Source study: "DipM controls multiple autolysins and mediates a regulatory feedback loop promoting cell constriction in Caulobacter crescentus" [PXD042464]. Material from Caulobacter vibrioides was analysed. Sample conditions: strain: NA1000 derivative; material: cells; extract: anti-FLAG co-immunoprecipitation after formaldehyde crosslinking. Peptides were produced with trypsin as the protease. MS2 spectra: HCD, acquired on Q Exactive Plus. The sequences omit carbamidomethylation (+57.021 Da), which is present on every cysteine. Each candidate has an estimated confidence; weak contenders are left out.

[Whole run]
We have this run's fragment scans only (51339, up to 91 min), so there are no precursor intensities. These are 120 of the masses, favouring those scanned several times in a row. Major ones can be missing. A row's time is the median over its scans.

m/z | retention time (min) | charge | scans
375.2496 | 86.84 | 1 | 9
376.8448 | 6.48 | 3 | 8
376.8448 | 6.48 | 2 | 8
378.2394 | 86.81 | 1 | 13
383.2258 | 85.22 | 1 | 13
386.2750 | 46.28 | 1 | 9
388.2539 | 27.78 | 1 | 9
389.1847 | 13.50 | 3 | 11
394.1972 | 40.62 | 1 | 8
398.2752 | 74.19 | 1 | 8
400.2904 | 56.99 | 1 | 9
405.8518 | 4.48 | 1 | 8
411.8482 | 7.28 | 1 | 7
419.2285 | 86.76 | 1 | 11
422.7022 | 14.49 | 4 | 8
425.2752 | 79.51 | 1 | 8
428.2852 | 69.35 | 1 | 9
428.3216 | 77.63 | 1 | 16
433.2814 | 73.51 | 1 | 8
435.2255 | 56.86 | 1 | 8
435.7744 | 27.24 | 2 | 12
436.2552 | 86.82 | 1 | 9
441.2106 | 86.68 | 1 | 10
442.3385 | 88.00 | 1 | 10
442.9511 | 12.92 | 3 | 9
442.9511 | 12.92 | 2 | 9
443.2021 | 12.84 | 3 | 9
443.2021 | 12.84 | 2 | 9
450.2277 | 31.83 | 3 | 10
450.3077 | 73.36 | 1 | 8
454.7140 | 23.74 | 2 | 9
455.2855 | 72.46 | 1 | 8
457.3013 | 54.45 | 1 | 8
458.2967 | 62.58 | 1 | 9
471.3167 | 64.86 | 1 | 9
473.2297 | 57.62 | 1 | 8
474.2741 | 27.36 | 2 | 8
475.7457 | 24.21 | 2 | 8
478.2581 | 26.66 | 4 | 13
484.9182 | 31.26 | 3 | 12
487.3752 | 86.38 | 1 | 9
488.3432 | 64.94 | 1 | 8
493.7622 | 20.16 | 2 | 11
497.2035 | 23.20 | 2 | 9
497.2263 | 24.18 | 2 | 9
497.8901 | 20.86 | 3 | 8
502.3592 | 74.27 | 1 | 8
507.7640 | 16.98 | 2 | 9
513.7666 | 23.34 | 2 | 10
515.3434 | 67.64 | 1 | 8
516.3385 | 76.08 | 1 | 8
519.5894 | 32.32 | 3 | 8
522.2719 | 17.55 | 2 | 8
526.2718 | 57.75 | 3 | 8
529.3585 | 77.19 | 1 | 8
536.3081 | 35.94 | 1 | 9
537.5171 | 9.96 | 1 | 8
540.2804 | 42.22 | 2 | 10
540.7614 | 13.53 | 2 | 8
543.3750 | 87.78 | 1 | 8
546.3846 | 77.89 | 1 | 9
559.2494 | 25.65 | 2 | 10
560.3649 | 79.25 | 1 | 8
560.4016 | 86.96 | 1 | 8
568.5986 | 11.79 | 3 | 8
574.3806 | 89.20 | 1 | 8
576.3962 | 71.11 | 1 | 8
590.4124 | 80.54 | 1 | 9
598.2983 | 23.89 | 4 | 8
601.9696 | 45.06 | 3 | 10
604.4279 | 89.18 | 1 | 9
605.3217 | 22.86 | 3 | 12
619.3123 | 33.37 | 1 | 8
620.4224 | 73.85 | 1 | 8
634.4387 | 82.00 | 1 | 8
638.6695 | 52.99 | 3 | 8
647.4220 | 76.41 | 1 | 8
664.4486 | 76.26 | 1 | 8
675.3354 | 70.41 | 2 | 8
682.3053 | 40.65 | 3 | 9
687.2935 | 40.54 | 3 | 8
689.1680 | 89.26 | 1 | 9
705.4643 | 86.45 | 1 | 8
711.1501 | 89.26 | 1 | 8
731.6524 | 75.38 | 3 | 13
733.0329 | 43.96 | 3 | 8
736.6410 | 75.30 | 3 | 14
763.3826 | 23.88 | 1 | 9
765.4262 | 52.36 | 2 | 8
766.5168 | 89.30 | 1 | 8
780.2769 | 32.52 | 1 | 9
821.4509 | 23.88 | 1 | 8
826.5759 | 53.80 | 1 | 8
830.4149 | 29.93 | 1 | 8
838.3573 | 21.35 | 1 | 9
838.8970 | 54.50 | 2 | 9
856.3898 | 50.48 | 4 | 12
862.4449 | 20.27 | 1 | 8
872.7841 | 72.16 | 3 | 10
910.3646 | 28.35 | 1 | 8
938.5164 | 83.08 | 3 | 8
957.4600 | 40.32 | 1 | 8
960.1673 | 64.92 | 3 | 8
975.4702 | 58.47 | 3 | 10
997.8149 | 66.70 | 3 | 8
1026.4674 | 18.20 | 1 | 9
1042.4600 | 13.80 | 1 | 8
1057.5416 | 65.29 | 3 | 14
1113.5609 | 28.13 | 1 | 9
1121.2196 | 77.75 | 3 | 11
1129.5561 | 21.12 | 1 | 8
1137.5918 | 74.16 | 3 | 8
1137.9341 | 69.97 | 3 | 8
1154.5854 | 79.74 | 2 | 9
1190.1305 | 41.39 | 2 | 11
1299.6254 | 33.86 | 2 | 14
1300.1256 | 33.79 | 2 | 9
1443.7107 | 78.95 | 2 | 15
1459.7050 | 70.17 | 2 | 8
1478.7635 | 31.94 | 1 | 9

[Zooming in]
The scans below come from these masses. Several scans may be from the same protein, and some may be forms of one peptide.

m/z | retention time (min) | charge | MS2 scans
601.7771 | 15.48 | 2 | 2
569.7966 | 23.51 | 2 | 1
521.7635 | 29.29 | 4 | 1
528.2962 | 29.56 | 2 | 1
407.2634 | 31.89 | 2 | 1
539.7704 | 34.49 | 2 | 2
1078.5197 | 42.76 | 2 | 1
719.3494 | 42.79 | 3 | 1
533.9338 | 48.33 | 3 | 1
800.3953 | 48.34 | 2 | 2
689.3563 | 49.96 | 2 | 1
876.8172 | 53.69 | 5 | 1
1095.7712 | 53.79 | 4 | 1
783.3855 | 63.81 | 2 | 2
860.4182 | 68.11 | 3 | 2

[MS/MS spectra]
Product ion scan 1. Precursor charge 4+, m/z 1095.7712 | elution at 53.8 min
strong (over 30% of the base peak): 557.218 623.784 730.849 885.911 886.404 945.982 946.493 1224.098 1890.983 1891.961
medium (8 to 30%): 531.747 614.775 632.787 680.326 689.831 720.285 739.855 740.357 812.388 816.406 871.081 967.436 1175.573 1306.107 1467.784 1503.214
Leading candidate: HLTGQDHSWTTITYEYPSAEGDPYYPIPRPENQELFK [0.60]
From: UDP-galactopyranose mutase (CCNA_00465, A0A0H3C4Q9), if the peptide is right
Annotated peaks:
1467.784	y12
1890.983	y15 +PYY
945.982	y15++
1175.573	y20++
1224.098	y21++ +P
816.406	y21+++
531.747	b9++
632.787	b11++ +TT
739.855	b13++ +IT
885.911	b15++ +YE
967.436	b16++ +Y
623.784	b11-H2O++
680.326	b12-H2O++
730.849	b13-H2O++
812.388	b14-H2O++
557.218	internal-PSAEGD
740.357	b13++ 13C

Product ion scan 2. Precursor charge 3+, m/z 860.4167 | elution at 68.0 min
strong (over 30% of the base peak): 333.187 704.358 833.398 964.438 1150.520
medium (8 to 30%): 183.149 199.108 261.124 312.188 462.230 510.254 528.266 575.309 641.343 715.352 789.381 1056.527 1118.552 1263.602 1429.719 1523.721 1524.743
Leading candidate: TPLSELGKDDPYLWMEEIEGTR [0.99]
From: Serine protease, peptidase family S9A (CCNA_03802, A0A0H3CD87)
Annotated peaks:
333.187	y3 +GTR
462.230	y4 +E
575.309	y5 +I
704.358	y6 +E
833.398	y7 +E
964.438	y8 +M
1150.520	y9 +W
1263.602	y10 +L
1523.721	y12 +PY
199.108	b2 +TP
312.188	b3 +L
528.266	b5 +SE
641.343	b6 +L
1056.527	b10
1429.719	b13 +PYL
510.254	b5-H2O
261.124	internal-PY

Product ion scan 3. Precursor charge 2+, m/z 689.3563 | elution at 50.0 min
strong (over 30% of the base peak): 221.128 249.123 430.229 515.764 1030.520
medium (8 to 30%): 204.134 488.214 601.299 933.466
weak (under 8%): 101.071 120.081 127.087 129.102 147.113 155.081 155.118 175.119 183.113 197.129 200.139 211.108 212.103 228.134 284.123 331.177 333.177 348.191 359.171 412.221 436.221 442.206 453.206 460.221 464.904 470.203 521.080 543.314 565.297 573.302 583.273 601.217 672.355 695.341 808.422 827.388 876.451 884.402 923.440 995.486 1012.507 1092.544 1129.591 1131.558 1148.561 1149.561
Leading candidate: TFVPGGFELPEGK [0.99]
From: Serine protease, peptidase family S9A (CCNA_03802, A0A0H3CD87)
Annotated peaks:
147.113	y1 +K
204.134	y2 +G
333.177	y3 +E
430.229	y4 +P
543.314	y5 +L
672.355	y6 +E
876.451	y8 +GF
933.466	y9 +G
1030.520	y10 +P
515.764	y10++
1129.591	y11 +V
565.297	y11++
249.123	b2 +TF
348.191	b3 +V
129.102	y1-H2O
412.221	y4-H2O
1012.507	y10-H2O
221.128	a2
127.087	internal-PG-CO
155.081	internal-PG
197.129	internal-VP
212.103	internal-PGG
284.123	internal-PEG
359.171	internal-PGGF
488.214	internal-PGGFE
601.299	internal-PGGFEL
120.081	F immonium

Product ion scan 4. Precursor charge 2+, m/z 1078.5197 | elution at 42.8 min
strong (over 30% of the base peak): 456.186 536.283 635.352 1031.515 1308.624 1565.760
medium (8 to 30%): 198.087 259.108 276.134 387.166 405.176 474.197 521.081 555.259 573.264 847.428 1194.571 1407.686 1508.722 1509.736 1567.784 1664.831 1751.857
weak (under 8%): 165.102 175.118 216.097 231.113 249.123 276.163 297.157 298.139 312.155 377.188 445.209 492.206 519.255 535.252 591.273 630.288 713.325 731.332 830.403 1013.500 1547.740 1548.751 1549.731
Leading candidate: EFQSVGTVNYPSPDVPYTR [0.99]
From: UDP-galactopyranose mutase (CCNA_00465, A0A0H3C4Q9)
Annotated peaks:
175.118	y1 +R
276.163	y2 +T
536.283	y4 +PY
635.352	y5 +V
847.428	y7 +PD
1031.515	y9 +PS
1194.571	y10 +Y
1308.624	y11 +N
1407.686	y12 +V
1508.722	y13 +T
1565.760	y14 +G
1664.831	y15 +V
1751.857	y16 +S
405.176	b3 +EFQ
492.206	b4 +S
591.273	b5 +V
519.255	y4-NH3
1013.500	y9-H2O
1547.740	y14-H2O
1548.751	y14-NH3
259.108	b2-H2O
387.166	b3-H2O
474.197	b4-H2O
573.264	b5-H2O
630.288	b6-H2O
731.332	b7-H2O
830.403	b8-H2O
249.123	a2
377.188	a3
198.087	internal-QS-H2O
216.097	internal-QS
276.134	internal-FQ
312.155	internal-PDV
445.209	internal-YPSP
1509.736	y13 13C

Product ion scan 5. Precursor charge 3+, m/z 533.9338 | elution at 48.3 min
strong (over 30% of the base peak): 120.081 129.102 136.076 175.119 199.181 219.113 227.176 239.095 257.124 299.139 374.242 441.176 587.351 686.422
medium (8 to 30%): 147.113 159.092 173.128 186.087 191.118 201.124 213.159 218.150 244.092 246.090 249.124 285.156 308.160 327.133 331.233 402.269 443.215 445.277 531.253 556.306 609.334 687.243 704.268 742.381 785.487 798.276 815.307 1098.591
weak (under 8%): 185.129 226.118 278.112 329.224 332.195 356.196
Leading candidate: YYNMDQVVGQALAK [0.99]
From: UDP-galactopyranose mutase (CCNA_00465, A0A0H3C4Q9)
Annotated peaks:
147.113	y1 +K
218.150	y2 +A
331.233	y3 +L
402.269	y4 +A
587.351	y6 +GQ
686.422	y7 +V
785.487	y8 +V
327.133	b2 +YY
441.176	b3 +N
687.243	b5 +MD
815.307	b6 +Q
129.102	y1-H2O
201.124	y2-NH3
798.276	b6-NH3
299.139	a2
257.124	internal-GQA
285.156	internal-VGQ
136.076	Y immonium

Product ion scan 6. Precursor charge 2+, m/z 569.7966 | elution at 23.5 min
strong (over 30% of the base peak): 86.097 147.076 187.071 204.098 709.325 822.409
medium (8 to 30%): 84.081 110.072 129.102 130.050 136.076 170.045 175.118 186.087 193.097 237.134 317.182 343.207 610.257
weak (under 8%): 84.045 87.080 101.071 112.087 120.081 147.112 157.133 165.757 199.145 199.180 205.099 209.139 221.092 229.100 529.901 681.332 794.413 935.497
Leading candidate: HVGGSGDVIIGQ [0.99]
From: Putative auto-transporter adhesin head GIN domain-containing protein (CCNA_01303, A0A0H3C707)
Annotated peaks:
147.076	y1 +Q
204.098	y2 +G
317.182	y3 +I
237.134	b2 +HV
610.257	b7
709.325	b8 +V
822.409	b9 +I
935.497	b10 +I
130.050	y1-NH3
186.087	y2-H2O
187.071	y2-NH3
209.139	a2
681.332	a8
794.413	a9
84.045	Q-NH3 immonium
86.097	L/I immonium
101.071	Q immonium
110.072	H immonium
205.099	y2 13C

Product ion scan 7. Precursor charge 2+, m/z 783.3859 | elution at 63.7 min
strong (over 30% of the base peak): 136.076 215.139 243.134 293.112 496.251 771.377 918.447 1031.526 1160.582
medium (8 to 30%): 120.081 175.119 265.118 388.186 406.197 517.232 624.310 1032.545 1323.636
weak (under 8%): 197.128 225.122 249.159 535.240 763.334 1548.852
Leading candidate: ELYELFFQGYTR [0.99]
From: UDP-galactopyranose mutase (CCNA_00465, A0A0H3C4Q9)
Annotated peaks:
175.119	y1 +R
496.251	y4 +GYT
624.310	y5 +Q
771.377	y6 +F
918.447	y7 +F
1031.526	y8 +L
1160.582	y9 +E
1323.636	y10 +Y
243.134	b2 +EL
406.197	b3 +Y
535.240	b4 +E
225.122	b2-H2O
388.186	b3-H2O
517.232	b4-H2O
215.139	a2
265.118	internal-YT
293.112	internal-YE
120.081	F immonium
136.076	Y immonium

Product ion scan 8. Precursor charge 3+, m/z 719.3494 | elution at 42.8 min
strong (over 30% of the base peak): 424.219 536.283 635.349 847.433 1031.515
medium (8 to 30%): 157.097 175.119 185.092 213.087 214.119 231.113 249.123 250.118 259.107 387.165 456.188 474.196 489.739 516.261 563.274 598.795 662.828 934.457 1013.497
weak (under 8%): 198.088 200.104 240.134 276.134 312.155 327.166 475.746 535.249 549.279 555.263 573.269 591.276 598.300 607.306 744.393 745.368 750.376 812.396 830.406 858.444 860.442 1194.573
Same neutral mass as scan 4, at another charge and at about the same time. Recurring here: that scan's b5, y1, y4, y5, y7, y9 and y10.
Leading candidate: EFQSVGTVNYPSPDVPYTR [0.99]
From: UDP-galactopyranose mutase (CCNA_00465, A0A0H3C4Q9)
Annotated peaks:
175.119	y1 +R
536.283	y4 +PYT
635.349	y5 +V
750.376	y6 +D
847.433	y7 +P
424.219	y7++
934.457	y8 +S
1031.515	y9 +P
516.261	y9++
1194.573	y10 +Y
591.276	b5
1013.497	y9-H2O
259.107	b2-H2O
387.165	b3-H2O
474.196	b4-H2O
573.269	b5-H2O
830.406	b8-H2O
249.123	a2
157.097	internal-VG
185.092	internal-PS
213.087	internal-PD
214.119	internal-VN
276.134	internal-FQ
312.155	internal-PDV

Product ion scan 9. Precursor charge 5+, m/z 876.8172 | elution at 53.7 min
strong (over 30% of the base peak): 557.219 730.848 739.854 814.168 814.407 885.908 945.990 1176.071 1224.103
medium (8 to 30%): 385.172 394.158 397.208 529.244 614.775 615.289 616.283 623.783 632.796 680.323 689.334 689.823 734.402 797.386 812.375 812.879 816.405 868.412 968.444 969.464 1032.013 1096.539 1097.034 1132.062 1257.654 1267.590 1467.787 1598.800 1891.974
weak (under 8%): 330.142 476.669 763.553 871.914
Leading candidate: HLTGQDHSWTTITYEYPSAEGDPYYPIPRPENQELFK [0.90]
From: UDP-galactopyranose mutase (CCNA_00465, A0A0H3C4Q9)
Annotated peaks:
1257.654	y10
1467.787	y12 +PI
734.402	y12++
945.990	y15++ +PYY
1032.013	y17++ +GD
1096.539	y18++ +E
1132.062	y19++ +A
1224.103	y21++ +PS
816.405	y21+++
632.796	b11++
689.334	b12++ +I
739.854	b13++ +T
885.908	b15++ +YE
623.783	b11-H2O++
680.323	b12-H2O++
730.848	b13-H2O++
812.375	b14-H2O++
812.879	b14-NH3++
385.172	internal-PSAE
394.158	internal-TYE
557.219	internal-PSAEGD

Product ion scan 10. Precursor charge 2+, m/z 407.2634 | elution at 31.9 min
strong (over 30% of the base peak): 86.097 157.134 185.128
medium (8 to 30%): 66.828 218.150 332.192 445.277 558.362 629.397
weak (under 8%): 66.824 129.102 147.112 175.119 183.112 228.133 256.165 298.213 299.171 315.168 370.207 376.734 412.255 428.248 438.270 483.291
Leading candidate: ALAILNAK [0.99]
From: Serine protease, peptidase family S9A (CCNA_03802, A0A0H3CD87)
Annotated peaks:
147.112	y1 +K
218.150	y2 +A
332.192	y3 +N
445.277	y4 +L
558.362	y5 +I
629.397	y6 +A
185.128	b2 +AL
256.165	b3 +A
129.102	y1-H2O
315.168	y3-NH3
428.248	y4-NH3
157.134	a2
228.133	internal-LN
298.213	internal-LAI
299.171	internal-LNA
412.255	internal-AILN
86.097	L/I immonium

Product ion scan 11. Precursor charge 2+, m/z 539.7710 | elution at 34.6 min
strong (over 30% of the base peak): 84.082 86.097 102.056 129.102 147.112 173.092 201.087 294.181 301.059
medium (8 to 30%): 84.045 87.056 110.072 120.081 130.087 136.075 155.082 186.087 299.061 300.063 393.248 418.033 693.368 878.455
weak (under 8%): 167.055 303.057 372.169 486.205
Leading candidate: AENANWVFK [0.99]
From: Serine protease, peptidase family S9A (CCNA_03802, A0A0H3CD87)
Annotated peaks:
147.112	y1 +K
294.181	y2 +F
393.248	y3 +V
693.368	y5 +NW
878.455	y7 +NA
201.087	b2 +AE
129.102	y1-H2O
130.087	y1-NH3
173.092	a2
186.087	internal-NA
372.169	internal-ANW
486.205	internal-NANW
84.045	E-H2O immonium
84.082	K-NH3 immonium
87.056	N immonium
102.056	E immonium
120.081	F immonium

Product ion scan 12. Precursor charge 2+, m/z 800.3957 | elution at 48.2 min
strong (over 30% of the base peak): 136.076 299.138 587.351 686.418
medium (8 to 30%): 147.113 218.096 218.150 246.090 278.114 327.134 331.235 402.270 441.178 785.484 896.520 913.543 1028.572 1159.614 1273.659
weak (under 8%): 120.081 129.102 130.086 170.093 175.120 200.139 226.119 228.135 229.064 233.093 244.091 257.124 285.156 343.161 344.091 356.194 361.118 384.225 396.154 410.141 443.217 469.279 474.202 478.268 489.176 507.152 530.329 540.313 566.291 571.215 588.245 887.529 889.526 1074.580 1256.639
The same neutral mass as scan 5, in a different charge state and at about the same time. Recurring here: scan 5's b3, y1, y2, y3, y4, y6, y7 and y8.
Leading candidate: YYNMDQVVGQALAK [0.99]
From: UDP-galactopyranose mutase (CCNA_00465, A0A0H3C4Q9)
Annotated peaks:
147.113	y1 +K
218.150	y2 +A
331.235	y3 +L
402.270	y4 +A
530.329	y5 +Q
587.351	y6 +G
686.418	y7 +V
785.484	y8 +V
913.543	y9 +Q
1028.572	y10 +D
1159.614	y11 +M
1273.659	y12 +N
327.134	b2 +YY
441.178	b3 +N
129.102	y1-H2O
130.086	y1-NH3
200.139	y2-H2O
896.520	y9-NH3
1256.639	y12-NH3
299.138	a2
218.096	internal-NM-CO
228.135	internal-QV
244.091	internal-DQ
246.090	internal-NM
257.124	internal-GQA
278.114	internal-YN
285.156	internal-VGQ
343.161	internal-DQV
356.194	internal-VGQA
361.118	internal-NMD
384.225	internal-QVVG
474.202	internal-MDQV
489.176	internal-NMDQ
136.076	Y immonium

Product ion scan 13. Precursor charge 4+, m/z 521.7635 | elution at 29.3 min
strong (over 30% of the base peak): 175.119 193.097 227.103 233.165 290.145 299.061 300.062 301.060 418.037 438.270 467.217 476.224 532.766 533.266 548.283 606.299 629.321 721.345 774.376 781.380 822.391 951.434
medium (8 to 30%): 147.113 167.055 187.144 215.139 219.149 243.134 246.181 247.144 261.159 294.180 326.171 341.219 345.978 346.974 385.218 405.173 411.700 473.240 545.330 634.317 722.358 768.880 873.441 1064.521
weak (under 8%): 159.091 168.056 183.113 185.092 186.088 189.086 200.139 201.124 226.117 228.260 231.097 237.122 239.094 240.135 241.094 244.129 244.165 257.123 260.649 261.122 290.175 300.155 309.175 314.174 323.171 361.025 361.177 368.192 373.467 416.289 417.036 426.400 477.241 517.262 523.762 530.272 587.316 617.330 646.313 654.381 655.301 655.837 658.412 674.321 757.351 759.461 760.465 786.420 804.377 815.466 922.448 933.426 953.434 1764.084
Leading candidate: AGQKYPEVFIETSTKDDR [0.99]
From: Serine protease, peptidase family S9A (CCNA_03802, A0A0H3CD87)
Annotated peaks:
175.119	y1 +R
290.145	y2 +D
405.173	y3 +D
533.266	y4 +K
634.317	y5 +T
721.345	y6 +S
361.177	y6++
822.391	y7 +T
411.700	y7++
951.434	y8 +E
476.224	y8++
1064.521	y9 +I
532.766	y9++
606.299	y10++ +F
655.837	y11++ +V
768.880	y13++ +PE
257.123	b3 +AGQ
385.218	b4 +K
548.283	b5 +Y
323.171	b6++ +P
774.376	b7 +E
873.441	b8 +V
804.377	y7-H2O
933.426	y8-H2O
467.217	y8-H2O++
523.762	y9-H2O++
368.192	b4-NH3
530.272	b5-H2O
757.351	b7-NH3
517.262	precursor-H2O++++
186.088	internal-GQ
189.086	internal-TS
215.139	internal-IE-CO
219.149	internal-VF-CO
227.103	internal-PE
231.097	internal-ET
233.165	internal-FI-CO
243.134	internal-IE
244.129	internal-KD
247.144	internal-VF
261.122	internal-YP
261.159	internal-FI
326.171	internal-PEV
473.240	internal-PEVF
477.241	internal-GQKY

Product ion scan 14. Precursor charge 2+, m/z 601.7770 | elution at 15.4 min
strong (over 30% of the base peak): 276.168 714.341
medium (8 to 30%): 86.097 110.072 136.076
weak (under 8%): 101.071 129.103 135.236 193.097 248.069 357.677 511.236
Leading candidate: GASCLPPEDTR [0.60]
From: Serine protease, peptidase family S9A (CCNA_03802, A0A0H3CD87), if the peptide is right
Annotated peaks:
276.168	y2 +TR
714.341	y6
357.677	y6++
101.071	a2
248.069	internal-SC
86.097	L/I immonium

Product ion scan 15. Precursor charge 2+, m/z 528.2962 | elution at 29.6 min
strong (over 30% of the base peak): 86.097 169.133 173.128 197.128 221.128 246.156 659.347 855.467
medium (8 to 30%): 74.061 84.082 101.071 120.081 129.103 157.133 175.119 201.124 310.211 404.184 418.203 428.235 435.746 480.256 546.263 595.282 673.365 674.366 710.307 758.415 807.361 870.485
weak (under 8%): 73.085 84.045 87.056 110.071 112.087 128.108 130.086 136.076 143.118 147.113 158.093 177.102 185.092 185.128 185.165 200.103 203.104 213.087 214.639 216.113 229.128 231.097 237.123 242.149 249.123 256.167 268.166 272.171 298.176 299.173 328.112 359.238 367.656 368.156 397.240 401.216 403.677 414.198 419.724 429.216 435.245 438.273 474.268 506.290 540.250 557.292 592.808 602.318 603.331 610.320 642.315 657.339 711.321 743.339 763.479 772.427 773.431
Leading candidate: SLPVLQGDAR [0.99]
From: Serine protease, peptidase family S9A (CCNA_03802, A0A0H3CD87)
Annotated peaks:
175.119	y1 +R
246.156	y2 +A
418.203	y4 +GD
546.263	y5 +Q
659.347	y6 +L
758.415	y7 +V
855.467	y8 +P
428.235	y8++
201.124	b2 +SL
298.176	b3 +P
397.240	b4 +V
158.093	y1-NH3
229.128	y2-NH3
642.315	y6-NH3
419.724	y8-NH3++
173.128	a2
169.133	internal-PV-CO
197.128	internal-PV
242.149	internal-LQ
299.173	internal-LQG
310.211	internal-LPV
414.198	internal-LQGD
438.273	internal-PVLQ
610.320	internal-PVLQGD
84.045	Q-NH3 immonium
86.097	L/I immonium
101.071	Q immonium
112.087	R-NH3 immonium
Probable second peptide in the scan: AIPVAQDIAR [z=2] - b2 185.128, y3 359.238, y4 474.268, y6 673.365, y7 772.427

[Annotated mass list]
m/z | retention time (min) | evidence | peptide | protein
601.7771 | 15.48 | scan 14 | GASCLPPEDTR (uncertain) | Serine protease, peptidase family S9A (A0A0H3CD87), if the peptide is right
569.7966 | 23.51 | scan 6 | HVGGSGDVIIGQ | Putative auto-transporter adhesin head GIN domain-containing protein (A0A0H3C707)
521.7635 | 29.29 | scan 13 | AGQKYPEVFIETSTKDDR | Serine protease, peptidase family S9A (A0A0H3CD87)
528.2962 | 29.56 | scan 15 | SLPVLQGDAR | Serine protease, peptidase family S9A (A0A0H3CD87)
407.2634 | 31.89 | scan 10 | ALAILNAK | Serine protease, peptidase family S9A (A0A0H3CD87)
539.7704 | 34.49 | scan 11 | AENANWVFK | Serine protease, peptidase family S9A (A0A0H3CD87)
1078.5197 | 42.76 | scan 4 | EFQSVGTVNYPSPDVPYTR | UDP-galactopyranose mutase (A0A0H3C4Q9)
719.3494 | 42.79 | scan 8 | EFQSVGTVNYPSPDVPYTR | UDP-galactopyranose mutase (A0A0H3C4Q9)
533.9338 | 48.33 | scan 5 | YYNMDQVVGQALAK | UDP-galactopyranose mutase (A0A0H3C4Q9)
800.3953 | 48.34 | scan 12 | YYNMDQVVGQALAK | UDP-galactopyranose mutase (A0A0H3C4Q9)
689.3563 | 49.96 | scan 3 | TFVPGGFELPEGK | Serine protease, peptidase family S9A (A0A0H3CD87)
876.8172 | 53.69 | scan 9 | HLTGQDHSWTTITYEYPSAEGDPYYPIPRPENQELFK | UDP-galactopyranose mutase (A0A0H3C4Q9)
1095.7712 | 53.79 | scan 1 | HLTGQDHSWTTITYEYPSAEGDPYYPIPRPENQELFK (uncertain) | UDP-galactopyranose mutase (A0A0H3C4Q9), if the peptide is right
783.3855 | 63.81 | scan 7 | ELYELFFQGYTR | UDP-galactopyranose mutase (A0A0H3C4Q9)
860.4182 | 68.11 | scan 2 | TPLSELGKDDPYLWMEEIEGTR | Serine protease, peptidase family S9A (A0A0H3CD87)

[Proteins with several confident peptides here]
- Scans 2, 3, 10, 11, 13 and 15: 6 peptides of Serine protease, peptidase family S9A (CCNA_03802, A0A0H3CD87). These scans cover residues 38-59, 71-80, 88-95, 150-158, 193-205 and 645-662 of its 718 residues. Scan 14 may belong here too.
- Scans 4, 5, 7, 8, 9 and 12: 4 peptides of UDP-galactopyranose mutase (CCNA_00465, A0A0H3C4Q9). These scans cover residues 149-160, 267-285, 291-327 and 350-363 of its 370 residues. Scan 1 may belong here too.